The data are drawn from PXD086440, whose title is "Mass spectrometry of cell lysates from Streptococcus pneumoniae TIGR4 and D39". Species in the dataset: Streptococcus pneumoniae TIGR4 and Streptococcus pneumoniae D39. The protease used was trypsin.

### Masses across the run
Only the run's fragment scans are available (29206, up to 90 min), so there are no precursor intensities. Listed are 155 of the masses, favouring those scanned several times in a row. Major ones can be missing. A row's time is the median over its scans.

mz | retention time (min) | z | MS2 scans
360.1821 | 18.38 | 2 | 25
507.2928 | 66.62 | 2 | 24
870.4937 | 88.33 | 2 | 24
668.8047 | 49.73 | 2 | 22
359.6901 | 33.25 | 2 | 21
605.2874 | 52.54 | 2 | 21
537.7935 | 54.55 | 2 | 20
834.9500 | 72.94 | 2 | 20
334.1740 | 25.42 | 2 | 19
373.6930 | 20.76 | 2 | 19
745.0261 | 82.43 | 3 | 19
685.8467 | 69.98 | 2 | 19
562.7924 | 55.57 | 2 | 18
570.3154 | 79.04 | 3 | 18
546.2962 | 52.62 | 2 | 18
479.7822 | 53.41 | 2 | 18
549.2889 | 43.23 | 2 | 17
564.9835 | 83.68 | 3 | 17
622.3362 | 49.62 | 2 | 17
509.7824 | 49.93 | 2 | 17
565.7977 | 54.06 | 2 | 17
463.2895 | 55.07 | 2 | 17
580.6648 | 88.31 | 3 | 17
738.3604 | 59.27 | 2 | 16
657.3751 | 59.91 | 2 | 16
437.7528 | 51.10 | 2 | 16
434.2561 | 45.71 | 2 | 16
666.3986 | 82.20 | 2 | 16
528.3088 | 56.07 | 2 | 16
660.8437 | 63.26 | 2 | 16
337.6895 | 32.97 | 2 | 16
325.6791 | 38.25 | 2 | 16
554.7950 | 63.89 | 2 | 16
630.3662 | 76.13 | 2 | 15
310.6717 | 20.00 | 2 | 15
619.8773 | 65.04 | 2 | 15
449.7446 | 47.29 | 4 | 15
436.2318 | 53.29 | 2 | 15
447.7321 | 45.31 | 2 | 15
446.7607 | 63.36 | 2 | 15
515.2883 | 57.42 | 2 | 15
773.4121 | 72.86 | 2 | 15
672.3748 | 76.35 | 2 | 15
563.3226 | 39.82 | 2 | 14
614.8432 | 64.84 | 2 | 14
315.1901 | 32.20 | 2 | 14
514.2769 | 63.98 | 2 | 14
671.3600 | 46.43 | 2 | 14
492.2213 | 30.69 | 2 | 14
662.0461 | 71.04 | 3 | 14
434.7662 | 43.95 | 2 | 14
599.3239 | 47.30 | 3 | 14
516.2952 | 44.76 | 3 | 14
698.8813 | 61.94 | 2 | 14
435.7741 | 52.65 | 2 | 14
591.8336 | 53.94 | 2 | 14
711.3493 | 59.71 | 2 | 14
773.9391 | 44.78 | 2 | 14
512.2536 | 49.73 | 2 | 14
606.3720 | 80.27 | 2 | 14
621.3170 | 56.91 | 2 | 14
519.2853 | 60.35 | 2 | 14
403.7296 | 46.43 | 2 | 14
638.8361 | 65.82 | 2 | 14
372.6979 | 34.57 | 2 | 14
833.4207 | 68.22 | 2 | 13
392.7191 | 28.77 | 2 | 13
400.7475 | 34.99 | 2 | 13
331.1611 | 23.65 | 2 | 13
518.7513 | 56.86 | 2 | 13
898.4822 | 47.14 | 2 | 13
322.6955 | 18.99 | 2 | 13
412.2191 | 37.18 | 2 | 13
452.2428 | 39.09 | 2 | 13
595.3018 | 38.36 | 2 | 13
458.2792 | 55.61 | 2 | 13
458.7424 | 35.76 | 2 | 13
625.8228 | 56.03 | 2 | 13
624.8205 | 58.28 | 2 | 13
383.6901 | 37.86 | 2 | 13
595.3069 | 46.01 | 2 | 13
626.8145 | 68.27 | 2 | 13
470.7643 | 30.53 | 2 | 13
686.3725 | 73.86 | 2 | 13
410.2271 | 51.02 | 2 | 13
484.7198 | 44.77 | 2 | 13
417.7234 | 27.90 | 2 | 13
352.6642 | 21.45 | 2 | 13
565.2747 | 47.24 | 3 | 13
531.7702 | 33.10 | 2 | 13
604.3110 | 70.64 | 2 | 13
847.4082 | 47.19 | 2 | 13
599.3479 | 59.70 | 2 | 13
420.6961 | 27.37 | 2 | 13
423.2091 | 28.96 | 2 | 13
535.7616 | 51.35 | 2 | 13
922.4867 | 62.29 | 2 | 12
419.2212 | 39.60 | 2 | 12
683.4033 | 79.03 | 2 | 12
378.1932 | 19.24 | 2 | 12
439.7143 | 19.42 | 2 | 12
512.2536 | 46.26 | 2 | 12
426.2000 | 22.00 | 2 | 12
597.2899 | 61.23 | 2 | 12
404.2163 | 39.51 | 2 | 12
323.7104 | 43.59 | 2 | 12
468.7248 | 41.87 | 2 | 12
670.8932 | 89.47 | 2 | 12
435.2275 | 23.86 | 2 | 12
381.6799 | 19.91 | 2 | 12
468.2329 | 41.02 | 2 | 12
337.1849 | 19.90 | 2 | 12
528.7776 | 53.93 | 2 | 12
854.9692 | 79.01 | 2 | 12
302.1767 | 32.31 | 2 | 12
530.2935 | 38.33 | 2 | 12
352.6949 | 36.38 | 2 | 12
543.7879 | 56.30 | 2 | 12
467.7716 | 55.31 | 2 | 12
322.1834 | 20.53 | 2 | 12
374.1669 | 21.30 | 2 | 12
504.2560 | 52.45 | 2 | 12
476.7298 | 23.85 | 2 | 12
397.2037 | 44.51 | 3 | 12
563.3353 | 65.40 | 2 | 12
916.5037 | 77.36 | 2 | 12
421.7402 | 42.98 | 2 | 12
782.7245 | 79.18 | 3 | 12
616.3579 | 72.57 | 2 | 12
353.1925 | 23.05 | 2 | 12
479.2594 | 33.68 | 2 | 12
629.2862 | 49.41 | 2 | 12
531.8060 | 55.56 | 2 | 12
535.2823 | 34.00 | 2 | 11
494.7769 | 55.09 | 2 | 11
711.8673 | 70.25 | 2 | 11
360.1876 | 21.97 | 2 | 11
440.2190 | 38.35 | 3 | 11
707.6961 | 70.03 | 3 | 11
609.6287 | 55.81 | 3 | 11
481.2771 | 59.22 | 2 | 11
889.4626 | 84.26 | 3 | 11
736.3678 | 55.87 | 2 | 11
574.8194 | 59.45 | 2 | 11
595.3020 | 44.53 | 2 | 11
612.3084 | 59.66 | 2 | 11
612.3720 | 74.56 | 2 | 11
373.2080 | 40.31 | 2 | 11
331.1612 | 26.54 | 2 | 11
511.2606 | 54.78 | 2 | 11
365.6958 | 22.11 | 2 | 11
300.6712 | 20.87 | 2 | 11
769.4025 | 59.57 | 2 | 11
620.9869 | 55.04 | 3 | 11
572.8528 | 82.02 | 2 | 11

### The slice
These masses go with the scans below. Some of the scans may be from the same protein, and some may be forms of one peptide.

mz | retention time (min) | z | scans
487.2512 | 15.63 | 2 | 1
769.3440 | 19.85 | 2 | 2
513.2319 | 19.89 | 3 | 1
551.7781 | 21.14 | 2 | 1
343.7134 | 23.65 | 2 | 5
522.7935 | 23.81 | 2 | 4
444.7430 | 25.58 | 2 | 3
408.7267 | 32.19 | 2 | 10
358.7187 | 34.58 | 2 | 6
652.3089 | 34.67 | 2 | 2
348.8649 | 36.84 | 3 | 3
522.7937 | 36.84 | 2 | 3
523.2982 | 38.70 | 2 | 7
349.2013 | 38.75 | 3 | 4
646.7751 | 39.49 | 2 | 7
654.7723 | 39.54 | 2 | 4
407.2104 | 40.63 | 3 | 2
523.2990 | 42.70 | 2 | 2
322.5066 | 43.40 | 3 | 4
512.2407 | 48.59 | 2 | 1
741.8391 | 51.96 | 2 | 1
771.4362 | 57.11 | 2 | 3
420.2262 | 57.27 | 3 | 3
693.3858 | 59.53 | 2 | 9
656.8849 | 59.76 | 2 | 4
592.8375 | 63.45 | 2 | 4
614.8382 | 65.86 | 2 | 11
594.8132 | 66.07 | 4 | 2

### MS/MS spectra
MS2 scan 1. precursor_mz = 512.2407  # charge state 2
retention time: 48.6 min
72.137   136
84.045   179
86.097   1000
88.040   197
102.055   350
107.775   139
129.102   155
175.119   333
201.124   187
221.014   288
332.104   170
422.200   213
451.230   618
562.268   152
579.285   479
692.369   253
Best match: ESDLQFER
P(correct): 99%
From: Phosphoglycerate mutase family protein (SPD_0222, A0A0H2ZPG4)
Peak labels:
84.05 imm(E-H2O)
86.10 imm(L/I)
88.04 imm(D)
102.06 a1
175.12 y1
332.10 b3
451.23 y3
562.27 y4-NH3
579.29 y4
692.37 y5

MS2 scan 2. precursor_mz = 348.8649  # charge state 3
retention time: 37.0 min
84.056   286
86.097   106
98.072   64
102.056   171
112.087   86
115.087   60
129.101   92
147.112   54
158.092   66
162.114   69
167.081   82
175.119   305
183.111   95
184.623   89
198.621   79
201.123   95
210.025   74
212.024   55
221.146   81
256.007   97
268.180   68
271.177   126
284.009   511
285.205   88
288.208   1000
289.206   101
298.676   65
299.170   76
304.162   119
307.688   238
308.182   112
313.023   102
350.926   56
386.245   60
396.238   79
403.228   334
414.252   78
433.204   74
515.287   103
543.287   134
Best match: RKEEVDLR
P(correct): 99%
From: Chaperone protein DnaK (dnaK, P95829)
Peak labels:
86.10 imm(L/I)
102.06 imm(E)
112.09 imm(R-NH3)
158.09 y1-NH3
175.12 y1
198.62 b3-H2O^2+
268.18 b2-NH3
271.18 y2-NH3
285.21 b2
288.21 y2
386.25 a3
396.24 b3-H2O
403.23 y3
414.25 b3
543.29 b4

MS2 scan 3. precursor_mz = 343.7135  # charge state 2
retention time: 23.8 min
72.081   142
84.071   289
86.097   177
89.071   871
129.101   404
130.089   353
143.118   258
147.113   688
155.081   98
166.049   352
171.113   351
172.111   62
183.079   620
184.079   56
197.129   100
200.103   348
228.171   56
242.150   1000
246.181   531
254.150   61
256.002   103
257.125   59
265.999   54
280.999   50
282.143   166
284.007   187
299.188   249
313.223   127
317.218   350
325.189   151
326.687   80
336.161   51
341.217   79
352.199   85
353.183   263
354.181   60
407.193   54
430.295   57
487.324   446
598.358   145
Best match: AQGLAVK
P(correct): 99%
From: Chaperone protein DnaK (dnaK, P95829)
Peak labels:
72.08 imm(V)
86.10 imm(L/I)
129.10 y1-H2O
143.12 int GL-CO
147.11 y1
171.11 int GL
183.08 b2-NH3
200.10 b2
228.17 y2-H2O
242.15 int GLA
246.18 y2
257.13 b3
317.22 y3
341.22 int GLAV
352.20 b4-H2O
353.18 b4-NH3
487.32 y5
598.36 y6-NH3

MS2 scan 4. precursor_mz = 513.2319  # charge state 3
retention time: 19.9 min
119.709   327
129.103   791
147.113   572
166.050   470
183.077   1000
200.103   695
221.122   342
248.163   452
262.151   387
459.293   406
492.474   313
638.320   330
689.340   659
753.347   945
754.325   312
Best match: AQEDNNLDDM[+15.9949]KTK
P(correct): 99%
From: Chaperone protein DnaK (dnaK, P95829)
Peak labels:
129.10 y1-H2O
147.11 y1
183.08 b2-NH3
200.10 b2
248.16 y2
262.15 y4^2+
459.29 y4-CH4SO
638.32 y5
753.35 y6

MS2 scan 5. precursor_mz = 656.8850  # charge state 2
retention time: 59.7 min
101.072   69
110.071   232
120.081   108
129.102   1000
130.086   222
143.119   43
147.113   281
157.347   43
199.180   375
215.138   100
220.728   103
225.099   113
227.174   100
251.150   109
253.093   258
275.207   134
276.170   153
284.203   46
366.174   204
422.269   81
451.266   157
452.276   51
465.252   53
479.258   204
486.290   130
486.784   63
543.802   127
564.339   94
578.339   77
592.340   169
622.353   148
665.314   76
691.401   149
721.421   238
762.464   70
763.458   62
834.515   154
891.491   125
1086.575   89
Best match: IIDHLVAEFKK
P(correct): 99%
From: Chaperone protein DnaK (dnaK, P95829)
Peak labels:
110.07 imm(H)
120.08 imm(F)
129.10 y1-H2O
130.09 y1-NH3
147.11 y1
199.18 a2
225.10 int DH-CO
227.17 b2
251.15 int HL
253.09 int DH
275.21 y2
276.17 int FK
366.17 int IDH
422.27 y3
451.27 a4
479.26 b4
486.29 y8^2+
543.80 y9^2+
592.34 b5
622.35 y5
691.40 b6
721.42 y6
762.46 b7
834.52 y7
891.49 b8
1086.58 y9

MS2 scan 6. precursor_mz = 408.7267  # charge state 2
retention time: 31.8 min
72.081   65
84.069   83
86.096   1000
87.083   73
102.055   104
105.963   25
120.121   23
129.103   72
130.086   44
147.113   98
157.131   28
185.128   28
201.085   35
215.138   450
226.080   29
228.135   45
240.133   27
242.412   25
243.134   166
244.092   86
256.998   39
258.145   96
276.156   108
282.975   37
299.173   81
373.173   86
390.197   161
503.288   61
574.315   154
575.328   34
Best match: LEALNEK
P(correct): 99%
From: Chaperone protein DnaK (dnaK, P95829)
Peak labels:
86.10 imm(L/I)
102.06 imm(E)
129.10 y1-H2O
130.09 y1-NH3
147.11 y1
185.13 int AL
201.09 int EA
215.14 a2
228.14 int LN
243.13 b2
244.09 int NE
258.15 y2-H2O
276.16 y2
299.17 int ALN
373.17 y3-NH3
390.20 y3
503.29 y4
574.32 y5

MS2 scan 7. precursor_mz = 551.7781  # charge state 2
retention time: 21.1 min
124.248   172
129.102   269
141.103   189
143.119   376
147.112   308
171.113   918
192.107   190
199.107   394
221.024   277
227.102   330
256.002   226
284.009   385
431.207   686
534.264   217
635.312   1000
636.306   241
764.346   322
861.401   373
Best match: VAAPETGSTNR
P(correct): 99%
From: Endo-alpha-N-acetylgalactosaminidase (SP_0368, Q2MGH6) (or a close relative)
Peak labels:
143.12 a2
171.11 b2
199.11 int PE-CO
227.10 int PE
431.21 y8^2+
534.26 y5
635.31 y6
861.40 y8

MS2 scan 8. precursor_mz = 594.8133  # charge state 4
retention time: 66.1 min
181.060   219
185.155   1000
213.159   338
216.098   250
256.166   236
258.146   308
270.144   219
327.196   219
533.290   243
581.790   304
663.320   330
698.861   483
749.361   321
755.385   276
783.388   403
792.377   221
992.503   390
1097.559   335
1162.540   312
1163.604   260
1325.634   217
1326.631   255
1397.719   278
Best match: IVNEPTAAALAYGLDKTDKEEK
P(correct): 90%
From: Chaperone protein DnaK (dnaK, P95829)
Peak labels:
213.16 b2
258.15 y2-H2O
270.14 int PTA
327.20 b3
533.29 y4
581.79 y10^2+
663.32 y11^2+
698.86 y12^2+
749.36 y6
755.39 y13^2+
992.50 y8
1325.63 y11
1326.63 y11 M+1

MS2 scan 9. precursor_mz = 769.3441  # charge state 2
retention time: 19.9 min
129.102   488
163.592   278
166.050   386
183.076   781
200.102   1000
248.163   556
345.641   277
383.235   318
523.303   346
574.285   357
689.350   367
Best match: AQEDNNLDDM[+15.9949]KTK
P(correct): 60%
From: Chaperone protein DnaK (dnaK, P95829), if the peptide is right
Peak labels:
129.10 y1-H2O
183.08 b2-NH3
200.10 b2
248.16 y2
689.35 y6-CH4SO

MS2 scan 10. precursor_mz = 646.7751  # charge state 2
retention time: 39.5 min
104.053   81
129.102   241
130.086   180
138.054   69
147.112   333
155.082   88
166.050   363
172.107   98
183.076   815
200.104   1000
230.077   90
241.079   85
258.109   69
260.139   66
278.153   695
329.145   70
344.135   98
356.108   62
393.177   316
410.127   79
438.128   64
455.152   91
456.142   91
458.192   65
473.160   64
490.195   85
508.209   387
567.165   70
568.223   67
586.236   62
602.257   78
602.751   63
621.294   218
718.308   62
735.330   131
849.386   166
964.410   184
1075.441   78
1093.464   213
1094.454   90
Against scan 4, the neutral mass is about 245.14 Da lighter. The peaks in common include scan 4's b2 and y1. Shifted by that mass: scan 4's y5 to 393.18 (y3 here), y6 to 508.21 (y4 here).
Best match: AQEDNNLDDMK
P(correct): 99%
From: Chaperone protein DnaK (dnaK, P95829)
Peak labels:
104.05 imm(M)
129.10 y1-H2O
130.09 y1-NH3
147.11 y1
172.11 a2
183.08 b2-NH3
200.10 b2
230.08 int DN
258.11 int QE
278.15 y2
329.15 b3
393.18 y3
458.19 int NLDD
490.20 y4-H2O
508.21 y4
602.26 y10-H2O^2+
602.75 y10-NH3^2+
621.29 y5
718.31 y6-NH3
735.33 y6
849.39 y7
964.41 y8
1075.44 y9-H2O
1093.46 y9

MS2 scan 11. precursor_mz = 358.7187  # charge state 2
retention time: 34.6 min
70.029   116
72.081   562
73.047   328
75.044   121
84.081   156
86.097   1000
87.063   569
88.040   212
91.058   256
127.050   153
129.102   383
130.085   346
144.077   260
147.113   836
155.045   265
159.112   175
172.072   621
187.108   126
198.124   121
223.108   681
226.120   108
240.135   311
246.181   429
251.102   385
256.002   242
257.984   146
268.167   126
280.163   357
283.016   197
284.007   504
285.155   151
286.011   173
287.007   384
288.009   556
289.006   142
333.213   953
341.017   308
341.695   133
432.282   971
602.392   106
Best match: NGIVSVK
P(correct): 99%
From: Chaperone protein DnaK (dnaK, P95829)
Peak labels:
72.08 imm(V)
84.08 imm(K-NH3)
86.10 imm(L/I)
129.10 y1-H2O
130.09 y1-NH3
144.08 a2
147.11 y1
155.05 b2-NH3
159.11 int VS-CO
172.07 b2
187.11 int VS
246.18 y2
285.16 b3
333.21 y3
432.28 y4
602.39 y6

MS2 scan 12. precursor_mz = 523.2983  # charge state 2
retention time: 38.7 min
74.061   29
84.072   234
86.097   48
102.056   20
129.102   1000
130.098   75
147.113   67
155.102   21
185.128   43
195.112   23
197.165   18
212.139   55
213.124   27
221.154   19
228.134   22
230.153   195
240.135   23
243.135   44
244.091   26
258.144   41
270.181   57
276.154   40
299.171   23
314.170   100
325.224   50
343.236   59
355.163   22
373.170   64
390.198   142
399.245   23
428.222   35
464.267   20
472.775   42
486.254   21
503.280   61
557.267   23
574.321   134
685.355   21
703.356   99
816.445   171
Against scan 6, the neutral mass is about 229.14 Da heavier. Recurring here: scan 6's y1, y2, y3, y4 and y5.
Best match: TKLEALNEK
P(correct): 99%
From: Chaperone protein DnaK (dnaK, P95829)
Peak labels:
74.06 a1
86.10 imm(L/I)
102.06 imm(E)
129.10 y1-H2O
147.11 y1
185.13 int AL
212.14 b2-H2O
213.12 b2-NH3
228.13 int LN
230.15 b2
243.14 y4-H2O^2+
244.09 int NE
258.14 y2-H2O
276.15 y2
299.17 int ALN
314.17 int LEA
325.22 b3-H2O
343.24 b3
373.17 y3-NH3
390.20 y3
464.27 y8-NH3^2+
472.78 y8^2+
486.25 y4-NH3
503.28 y4
574.32 y5
685.36 y6-H2O
703.36 y6
816.45 y7

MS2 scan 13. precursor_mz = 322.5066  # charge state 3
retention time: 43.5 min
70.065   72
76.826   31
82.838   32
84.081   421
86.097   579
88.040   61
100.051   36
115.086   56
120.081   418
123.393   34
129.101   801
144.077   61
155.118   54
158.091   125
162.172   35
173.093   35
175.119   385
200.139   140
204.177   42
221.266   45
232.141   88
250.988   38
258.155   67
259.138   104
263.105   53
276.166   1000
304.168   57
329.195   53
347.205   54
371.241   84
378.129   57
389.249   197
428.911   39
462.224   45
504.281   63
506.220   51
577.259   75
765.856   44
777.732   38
Best match: AKFDDLTR
P(correct): 98%
From: Chaperone protein DnaK (dnaK, P95829)
Peak labels:
84.08 imm(K-NH3)
86.10 imm(L/I)
88.04 imm(D)
120.08 imm(F)
158.09 y1-NH3
175.12 y1
200.14 b2
258.16 y2-H2O
259.14 y2-NH3
276.17 y2
329.20 b3-H2O
347.21 b3
371.24 y3-H2O
378.13 int FDD
389.25 y3
504.28 y4
506.22 int KFDD
577.26 b5

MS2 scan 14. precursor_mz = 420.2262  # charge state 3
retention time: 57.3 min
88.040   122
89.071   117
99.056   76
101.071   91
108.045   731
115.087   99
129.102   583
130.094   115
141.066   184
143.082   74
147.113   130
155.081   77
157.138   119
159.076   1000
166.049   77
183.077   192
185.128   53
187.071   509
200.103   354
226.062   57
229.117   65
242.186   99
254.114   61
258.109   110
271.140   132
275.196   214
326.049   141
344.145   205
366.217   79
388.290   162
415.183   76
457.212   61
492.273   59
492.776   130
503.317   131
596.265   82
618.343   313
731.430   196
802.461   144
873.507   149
Best match: DAAQAALDDLKK
P(correct): 99%
From: Chaperone protein DnaK (dnaK, P95829)
Peak labels:
88.04 a1
101.07 imm(Q)
115.09 int AA-CO
129.10 y1-H2O
143.08 int AA
147.11 y1
159.08 a2
185.13 int AL
187.07 b2
200.10 int AQ
229.12 int LD
242.19 int LK
258.11 b3
271.14 int AAQ
344.15 int LDD
366.22 y6^2+
388.29 y3
415.18 int ALDD
457.21 b5
492.27 y9-H2O^2+
492.78 y9-NH3^2+
503.32 y4
618.34 y5
731.43 y6
802.46 y7
873.51 y8

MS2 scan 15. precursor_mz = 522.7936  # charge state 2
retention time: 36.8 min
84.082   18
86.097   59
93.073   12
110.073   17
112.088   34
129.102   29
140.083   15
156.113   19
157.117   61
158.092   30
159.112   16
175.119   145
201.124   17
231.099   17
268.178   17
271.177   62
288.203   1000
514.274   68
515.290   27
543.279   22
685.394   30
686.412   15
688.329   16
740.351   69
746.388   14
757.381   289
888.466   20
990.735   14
Same neutral mass as scan 2, at another charge and at about the same time. Recurring here: that scan's b4, y1 and y2.
Best match: RKEEVDLR
P(correct): 99%
From: Chaperone protein DnaK (dnaK, P95829)
Peak labels:
84.08 imm(K-NH3)
86.10 imm(L/I)
112.09 imm(R-NH3)
158.09 y1-NH3
175.12 y1
268.18 b2-NH3
271.18 y2-NH3
288.20 y2
514.27 parent-NH3^2+
515.29 a4
543.28 b4
740.35 b6-NH3
757.38 b6
888.47 y7

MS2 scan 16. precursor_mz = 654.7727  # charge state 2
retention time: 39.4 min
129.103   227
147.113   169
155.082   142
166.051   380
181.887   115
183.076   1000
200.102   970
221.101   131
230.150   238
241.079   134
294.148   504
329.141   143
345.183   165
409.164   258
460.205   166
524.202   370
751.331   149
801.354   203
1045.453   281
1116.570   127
Compared with scan 10, the neutral mass is about 16.00 Da heavier. Recurring here: that scan's b2, b3 and y1. Moved by the same mass: that scan's y2 to 294.15, y4 to 524.20, y6 to 751.33.
Best match: AQEDNNLDDM[+15.9949]K
P(correct): 99%
From: Chaperone protein DnaK (dnaK, P95829)
Peak labels:
129.10 y1-H2O
147.11 y1
183.08 b2-NH3
200.10 b2
230.15 y2-CH4SO
294.15 y2
329.14 b3
460.21 y4-CH4SO
524.20 y4
751.33 y6

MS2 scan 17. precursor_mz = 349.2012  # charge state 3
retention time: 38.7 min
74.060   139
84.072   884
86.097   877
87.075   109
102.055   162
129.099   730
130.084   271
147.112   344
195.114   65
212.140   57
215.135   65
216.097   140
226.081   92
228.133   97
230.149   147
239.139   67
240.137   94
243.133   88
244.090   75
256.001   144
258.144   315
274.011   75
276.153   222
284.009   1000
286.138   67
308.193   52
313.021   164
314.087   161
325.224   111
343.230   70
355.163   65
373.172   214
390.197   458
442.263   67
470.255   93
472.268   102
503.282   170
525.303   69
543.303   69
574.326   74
The same neutral mass as scan 12, in a different charge state and at about the same time. Shared peaks include that scan's b2, b3, y1, y2, y3, y4 and y5.
Best match: TKLEALNEK
P(correct): 99%
From: Chaperone protein DnaK (dnaK, P95829)
Peak labels:
74.06 y1^2+
86.10 imm(L/I)
102.06 imm(E)
130.08 y1-NH3
147.11 y1
212.14 b2-H2O
216.10 int NE-CO
226.08 int NE-H2O
228.13 int LN
230.15 b2
243.13 int LE
244.09 int NE
258.14 y2-H2O
276.15 y2
325.22 b3-H2O
343.23 b3
373.17 y3-NH3
390.20 y3
442.26 int KLEA
472.27 b4
503.28 y4
525.30 b5-H2O
543.30 b5
574.33 y5

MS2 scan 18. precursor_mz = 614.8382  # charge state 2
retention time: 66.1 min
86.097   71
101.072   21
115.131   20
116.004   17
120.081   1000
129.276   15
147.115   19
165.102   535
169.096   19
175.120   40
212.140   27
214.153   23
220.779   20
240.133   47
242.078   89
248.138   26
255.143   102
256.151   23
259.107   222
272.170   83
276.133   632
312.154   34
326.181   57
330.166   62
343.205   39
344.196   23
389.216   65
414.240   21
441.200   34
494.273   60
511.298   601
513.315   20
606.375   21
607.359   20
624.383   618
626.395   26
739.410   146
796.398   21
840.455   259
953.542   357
Best match: FQLTDIPAAPR
P(correct): 99%
From: Chaperone protein DnaK (dnaK, P95829)
Peak labels:
86.10 imm(L/I)
101.07 imm(Q)
120.08 imm(F)
169.10 int PA
175.12 y1
240.13 int PAA
248.14 a2
255.14 y2-NH3
256.15 y5^2+
259.11 b2-NH3
272.17 y2
276.13 b2
312.15 int LTD-H2O
326.18 y3-NH3
330.17 int LTD
343.21 y3
389.22 b3
414.24 y4
494.27 y5-NH3
511.30 y5
607.36 y6-NH3
624.38 y6
739.41 y7
840.46 y8
953.54 y9

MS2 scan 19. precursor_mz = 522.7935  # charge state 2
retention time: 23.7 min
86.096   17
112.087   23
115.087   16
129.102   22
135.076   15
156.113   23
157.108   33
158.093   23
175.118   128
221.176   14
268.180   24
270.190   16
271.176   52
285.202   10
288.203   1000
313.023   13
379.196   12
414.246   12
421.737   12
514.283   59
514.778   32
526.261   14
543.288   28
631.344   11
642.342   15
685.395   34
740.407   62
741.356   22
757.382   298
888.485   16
The same precursor as scan 15, but 13 min earlier. Shared peaks include that scan's b4, b6, y1, y2 and y7.
Best match: RKEEVDLR
P(correct): 99%
From: Chaperone protein DnaK (dnaK, P95829)
Peak labels:
86.10 imm(L/I)
112.09 imm(R-NH3)
157.11 y1-H2O
158.09 y1-NH3
175.12 y1
268.18 b2-NH3
270.19 y2-H2O
271.18 y2-NH3
285.20 b2
288.20 y2
379.20 b6^2+
414.25 b3
514.28 parent-NH3^2+
526.26 b4-NH3
543.29 b4
631.34 y5
757.38 b6
888.49 y7

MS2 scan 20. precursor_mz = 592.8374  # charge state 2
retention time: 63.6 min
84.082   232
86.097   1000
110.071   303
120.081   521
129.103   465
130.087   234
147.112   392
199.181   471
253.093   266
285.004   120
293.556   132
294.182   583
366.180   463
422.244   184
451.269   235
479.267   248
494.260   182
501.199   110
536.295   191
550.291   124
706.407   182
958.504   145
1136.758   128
Against scan 5, the neutral mass is about 128.10 Da lighter. The peaks in common include scan 5's b4 and y1. Shifted by that mass, divided by the ion's charge: scan 5's y3 to 294.18 (y2 here), y5 to 494.26 (y4 here), y7 to 706.41 (y6 here), y8^2+ to 422.24 (y7^2+ here).
Best match: IIDHLVAEFK
P(correct): 99%
From: Chaperone protein DnaK (dnaK, P95829)
Peak labels:
84.08 imm(K-NH3)
86.10 imm(L/I)
110.07 imm(H)
120.08 imm(F)
129.10 y1-H2O
130.09 y1-NH3
147.11 y1
199.18 a2
253.09 int DH
294.18 y2
366.18 int IDH
422.24 y7^2+
451.27 a4
479.27 b4
494.26 y4
536.30 y9^2+
706.41 y6
958.50 y8

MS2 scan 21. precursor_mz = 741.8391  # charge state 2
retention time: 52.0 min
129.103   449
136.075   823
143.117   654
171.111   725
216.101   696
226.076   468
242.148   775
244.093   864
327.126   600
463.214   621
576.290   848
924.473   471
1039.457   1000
Best match: NETVDGYQLGSDGK
P(correct): 90%
From: Putative endo-beta-N-acetylglucosaminidase (lytB, P59205)
Peak labels:
129.10 y1-H2O
136.08 imm(Y)
143.12 int LG-CO
171.11 int LG
216.10 a2
242.15 int QL
244.09 b2
327.13 b3-H2O
463.21 y5
576.29 y6
1039.46 y10

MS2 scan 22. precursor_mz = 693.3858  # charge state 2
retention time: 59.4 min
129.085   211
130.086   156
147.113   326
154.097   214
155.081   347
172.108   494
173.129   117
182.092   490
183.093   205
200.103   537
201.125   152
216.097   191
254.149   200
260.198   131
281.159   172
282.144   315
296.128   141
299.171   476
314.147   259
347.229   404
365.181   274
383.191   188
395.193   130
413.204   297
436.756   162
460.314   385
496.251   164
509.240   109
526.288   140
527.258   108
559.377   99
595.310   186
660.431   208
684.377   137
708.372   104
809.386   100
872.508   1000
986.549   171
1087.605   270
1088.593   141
Best match: QAVTNPDTVISIK
P(correct): 99%
From: Chaperone protein DnaK (dnaK, P95829)
Peak labels:
130.09 y1-NH3
147.11 y1
172.11 a2
173.13 int VT-CO
182.09 b2-H2O
200.10 b2
201.13 int VT
216.10 int TN
260.20 y2
281.16 b3-H2O
282.14 b3-NH3
299.17 b3
347.23 y3
383.19 b4-NH3
413.20 int PDTV
436.76 y8^2+
460.31 y4
496.25 b5-H2O
526.29 int PDTVI
559.38 y5
660.43 y6
684.38 parent-H2O^2+
809.39 b8-H2O
872.51 y8
986.55 y9
1087.61 y10

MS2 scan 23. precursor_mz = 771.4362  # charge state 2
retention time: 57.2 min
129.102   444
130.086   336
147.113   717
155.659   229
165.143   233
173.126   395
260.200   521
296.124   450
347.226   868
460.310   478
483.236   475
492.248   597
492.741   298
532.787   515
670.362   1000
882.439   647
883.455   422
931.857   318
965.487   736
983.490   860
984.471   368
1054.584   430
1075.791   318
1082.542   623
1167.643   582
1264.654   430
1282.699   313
Compared with scan 22, this peptide measures about 156.10 Da heavier. The peaks in common include scan 22's y1, y2, y3 and y4.
Best match: RQAVTNPDTVISIK
P(correct): 99%
From: Chaperone protein DnaK (dnaK, P95829)
Peak labels:
129.10 y1-H2O
130.09 y1-NH3
147.11 y1
260.20 y2
347.23 y3
460.31 y4
483.24 b9-H2O^2+
492.25 b9^2+
532.79 b10-H2O^2+
670.36 b6
882.44 b8
965.49 b9-H2O
983.49 b9
1082.54 b10
1264.65 b12-H2O
1282.70 b12

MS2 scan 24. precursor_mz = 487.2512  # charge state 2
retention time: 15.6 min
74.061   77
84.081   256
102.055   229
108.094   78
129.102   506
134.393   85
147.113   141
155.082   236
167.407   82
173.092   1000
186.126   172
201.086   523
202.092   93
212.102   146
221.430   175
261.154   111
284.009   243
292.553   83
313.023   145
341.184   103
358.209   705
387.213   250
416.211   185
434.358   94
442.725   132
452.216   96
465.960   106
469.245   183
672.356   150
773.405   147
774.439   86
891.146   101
Best match: AETGKEPNK
P(correct): 99%
From: Chaperone protein DnaK (dnaK, P95829)
Peak labels:
74.06 imm(T)
84.08 imm(K-NH3)
102.06 imm(E)
129.10 y1-H2O
147.11 y1
173.09 a2
201.09 b2
212.10 int PN
261.15 y2
341.18 y3-NH3
358.21 y3
387.21 y7^2+
416.21 int ETGK
442.73 y8-H2O^2+
469.25 b5-H2O
672.36 y6
773.41 y7

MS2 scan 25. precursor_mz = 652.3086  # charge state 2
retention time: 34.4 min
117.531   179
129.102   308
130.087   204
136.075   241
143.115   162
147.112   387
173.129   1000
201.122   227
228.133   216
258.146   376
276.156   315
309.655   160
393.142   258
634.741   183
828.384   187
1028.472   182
Best match: SIMNNPQGWEK
P(correct): 90%
From: Endo-alpha-N-acetylgalactosaminidase (SP_0368, Q2MGH6)
Peak labels:
129.10 y1-H2O
130.09 y1-NH3
147.11 y1
173.13 a2
201.12 b2
258.15 y2-H2O
276.16 y2
1028.47 b9

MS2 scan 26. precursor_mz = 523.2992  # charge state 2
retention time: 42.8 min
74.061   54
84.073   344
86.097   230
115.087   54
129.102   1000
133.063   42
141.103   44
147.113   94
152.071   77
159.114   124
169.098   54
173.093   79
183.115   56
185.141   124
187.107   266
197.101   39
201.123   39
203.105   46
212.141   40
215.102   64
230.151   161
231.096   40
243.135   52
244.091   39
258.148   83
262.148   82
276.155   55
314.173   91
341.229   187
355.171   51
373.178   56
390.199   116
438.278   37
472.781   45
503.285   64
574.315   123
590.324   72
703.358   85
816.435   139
The same precursor as scan 12, but 4 min later. Shared peaks include scan 12's y1, y2, y3, y4, y5, y6, y7 and y8^2+.
Best match: TKLEALNEK
P(correct): 99%
From: Chaperone protein DnaK (dnaK, P95829)
Peak labels:
74.06 a1
86.10 imm(L/I)
129.10 y1-H2O
147.11 y1
212.14 b2-H2O
230.15 b2
243.14 y4-H2O^2+
258.15 y2-H2O
276.16 y2
314.17 int LEA
373.18 y3-NH3
390.20 y3
472.78 y8^2+
503.29 y4
574.32 y5
703.36 y6
816.44 y7

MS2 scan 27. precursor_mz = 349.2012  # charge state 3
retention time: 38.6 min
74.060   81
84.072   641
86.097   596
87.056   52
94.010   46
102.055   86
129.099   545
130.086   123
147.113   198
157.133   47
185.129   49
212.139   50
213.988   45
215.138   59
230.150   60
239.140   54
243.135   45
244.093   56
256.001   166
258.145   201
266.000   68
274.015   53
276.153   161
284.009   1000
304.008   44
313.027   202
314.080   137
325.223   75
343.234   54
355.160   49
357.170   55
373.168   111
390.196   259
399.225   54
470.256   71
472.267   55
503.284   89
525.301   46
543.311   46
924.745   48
Same precursor as scan 17 and at about the same time. Recurring here: scan 17's b3, b4, b5, y1, y1^2+, y2, y3 and y4.
Best match: TKLEALNEK
P(correct): 99%
From: Chaperone protein DnaK (dnaK, P95829)
Peak labels:
74.06 y1^2+
86.10 imm(L/I)
87.06 imm(N)
102.06 imm(E)
130.09 y1-NH3
147.11 y1
212.14 b2-H2O
230.15 b2
243.14 y4-H2O^2+
258.15 y2-H2O
276.15 y2
325.22 b3-H2O
343.23 b3
373.17 y3-NH3
390.20 y3
472.27 b4
503.28 y4
525.30 b5-H2O
543.31 b5

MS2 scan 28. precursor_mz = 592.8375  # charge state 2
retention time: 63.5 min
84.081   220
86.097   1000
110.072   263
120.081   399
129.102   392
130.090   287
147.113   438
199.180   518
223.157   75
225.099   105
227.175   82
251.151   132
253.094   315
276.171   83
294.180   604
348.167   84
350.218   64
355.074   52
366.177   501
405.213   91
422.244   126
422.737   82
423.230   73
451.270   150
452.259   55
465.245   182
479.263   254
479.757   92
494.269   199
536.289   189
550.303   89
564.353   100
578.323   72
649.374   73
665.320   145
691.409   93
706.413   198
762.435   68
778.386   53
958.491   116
The same precursor as scan 20 and at about the same time. Shared peaks include that scan's b4, y1, y2, y4, y6, y7^2+, y8 and y9^2+.
Best match: IIDHLVAEFK
P(correct): 99%
From: Chaperone protein DnaK (dnaK, P95829)
Peak labels:
84.08 imm(K-NH3)
86.10 imm(L/I)
110.07 imm(H)
120.08 imm(F)
129.10 y1-H2O
147.11 y1
199.18 a2
223.16 int HL-CO
225.10 int DH-CO
227.18 b2
251.15 int HL
253.09 int DH
276.17 y2-H2O
294.18 y2
350.22 int HLV
366.18 int IDH
405.21 y3-H2O
422.24 y7^2+
423.23 y3
465.25 int DHLV
479.26 b4
479.76 y8^2+
494.27 y4
536.29 y9^2+
691.41 b6
706.41 y6
958.49 y8

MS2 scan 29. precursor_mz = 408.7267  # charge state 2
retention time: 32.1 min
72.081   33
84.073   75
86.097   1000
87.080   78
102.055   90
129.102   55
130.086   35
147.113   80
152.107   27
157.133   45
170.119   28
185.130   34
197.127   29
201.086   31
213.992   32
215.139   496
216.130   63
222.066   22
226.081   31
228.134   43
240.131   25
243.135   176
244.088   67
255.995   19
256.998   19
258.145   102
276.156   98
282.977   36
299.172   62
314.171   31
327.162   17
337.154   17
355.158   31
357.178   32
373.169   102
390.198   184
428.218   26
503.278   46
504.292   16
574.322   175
The same precursor as scan 6 and at about the same time. The peaks in common include scan 6's b2, y1, y2, y3, y4 and y5.
Best match: LEALNEK
P(correct): 99%
From: Chaperone protein DnaK (dnaK, P95829)
Peak labels:
86.10 imm(L/I)
102.06 imm(E)
129.10 y1-H2O
130.09 y1-NH3
147.11 y1
157.13 int AL-CO
185.13 int AL
201.09 int EA
215.14 a2
228.13 int LN
243.14 b2
258.15 y2-H2O
276.16 y2
299.17 int ALN
314.17 b3
357.18 int LNE
373.17 y3-NH3
390.20 y3
428.22 int EALN
503.28 y4
574.32 y5

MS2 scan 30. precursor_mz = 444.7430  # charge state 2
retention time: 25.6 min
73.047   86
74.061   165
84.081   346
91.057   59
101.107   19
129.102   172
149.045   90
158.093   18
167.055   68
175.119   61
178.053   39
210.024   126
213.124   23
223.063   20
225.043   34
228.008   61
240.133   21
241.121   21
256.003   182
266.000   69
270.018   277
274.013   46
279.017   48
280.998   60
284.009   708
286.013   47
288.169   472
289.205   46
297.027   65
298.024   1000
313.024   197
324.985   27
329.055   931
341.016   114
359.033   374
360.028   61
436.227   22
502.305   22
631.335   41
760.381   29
Best match: KEEVDLR
P(correct): 90%
From: Chaperone protein DnaK (dnaK, P95829)
Peak labels:
84.08 imm(K-NH3)
101.11 a1
158.09 y1-NH3
175.12 y1
240.13 b2-H2O
241.12 b2-NH3
436.23 parent-NH3^2+
502.31 y4
631.34 y5
760.38 y6

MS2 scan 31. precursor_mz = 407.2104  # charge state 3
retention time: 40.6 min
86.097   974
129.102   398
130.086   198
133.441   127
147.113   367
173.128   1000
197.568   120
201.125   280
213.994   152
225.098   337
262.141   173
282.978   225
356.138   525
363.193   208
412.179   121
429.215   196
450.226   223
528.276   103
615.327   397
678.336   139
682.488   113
Best match: KENGIDLSTDK
P(correct): 99%
From: Chaperone protein DnaK (dnaK, P95829)
Peak labels:
86.10 imm(L/I)
129.10 y1-H2O
130.09 y1-NH3
147.11 y1
201.13 int LS
262.14 y2
363.19 y3
412.18 b4-NH3
429.22 b4
450.23 y4
678.34 y6

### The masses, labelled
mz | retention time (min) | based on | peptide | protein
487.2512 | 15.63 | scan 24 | AETGKEPNK | dnaK
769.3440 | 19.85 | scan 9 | AQEDNNLDDM[+15.9949]KTK (uncertain) | dnaK, if the peptide is right
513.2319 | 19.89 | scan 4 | AQEDNNLDDM[+15.9949]KTK | dnaK
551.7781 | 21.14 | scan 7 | VAAPETGSTNR | SP_0368 (or a close relative)
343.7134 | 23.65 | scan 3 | AQGLAVK | dnaK
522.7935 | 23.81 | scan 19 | RKEEVDLR | dnaK
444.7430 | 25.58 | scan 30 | KEEVDLR | dnaK
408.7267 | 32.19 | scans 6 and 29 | LEALNEK | dnaK
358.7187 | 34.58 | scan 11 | NGIVSVK | dnaK
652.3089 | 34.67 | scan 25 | SIMNNPQGWEK | SP_0368
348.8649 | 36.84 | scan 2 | RKEEVDLR | dnaK
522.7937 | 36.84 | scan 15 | RKEEVDLR | dnaK
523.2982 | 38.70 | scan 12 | TKLEALNEK | dnaK
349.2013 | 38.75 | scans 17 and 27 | TKLEALNEK | dnaK
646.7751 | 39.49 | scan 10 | AQEDNNLDDMK | dnaK
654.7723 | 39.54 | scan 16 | AQEDNNLDDM[+15.9949]K | dnaK
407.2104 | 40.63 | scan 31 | KENGIDLSTDK | dnaK
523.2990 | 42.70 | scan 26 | TKLEALNEK | dnaK
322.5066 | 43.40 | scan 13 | AKFDDLTR | dnaK
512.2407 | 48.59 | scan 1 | ESDLQFER | Phosphoglycerate mutase family protein (A0A0H2ZPG4)
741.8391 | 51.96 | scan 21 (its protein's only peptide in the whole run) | NETVDGYQLGSDGK | lytB (rests on one peptide)
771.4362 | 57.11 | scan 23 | RQAVTNPDTVISIK | dnaK
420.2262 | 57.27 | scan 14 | DAAQAALDDLKK | dnaK
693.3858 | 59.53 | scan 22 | QAVTNPDTVISIK | dnaK
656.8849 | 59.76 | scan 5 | IIDHLVAEFKK | dnaK
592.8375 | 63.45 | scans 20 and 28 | IIDHLVAEFK | dnaK
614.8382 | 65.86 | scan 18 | FQLTDIPAAPR | dnaK
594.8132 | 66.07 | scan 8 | IVNEPTAAALAYGLDKTDKEEK | dnaK

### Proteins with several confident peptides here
- Scans 2, 3, 4, 5, 6, 8, 10, 11, 12, 13, 14, 15, 16, 17, 18, 19, 20, 22, 23, 24, 26, 27, 28, 29, 30 and 31: 18 peptides of Chaperone protein DnaK (dnaK, P95829). These scans cover residues 55-68, 142-163, 206-226, 273-280, 325-333, 427-437, 451-457, 499-506 and 533-571 of its 607 residues. Scan 9 may belong here too.
- Scans 7 and 25: 2 peptides of Endo-alpha-N-acetylgalactosaminidase (SP_0368, Q2MGH6). These scans cover residues 235-245 and 595-605 of its 1767 residues. 1 of the peptides could also come from a close relative.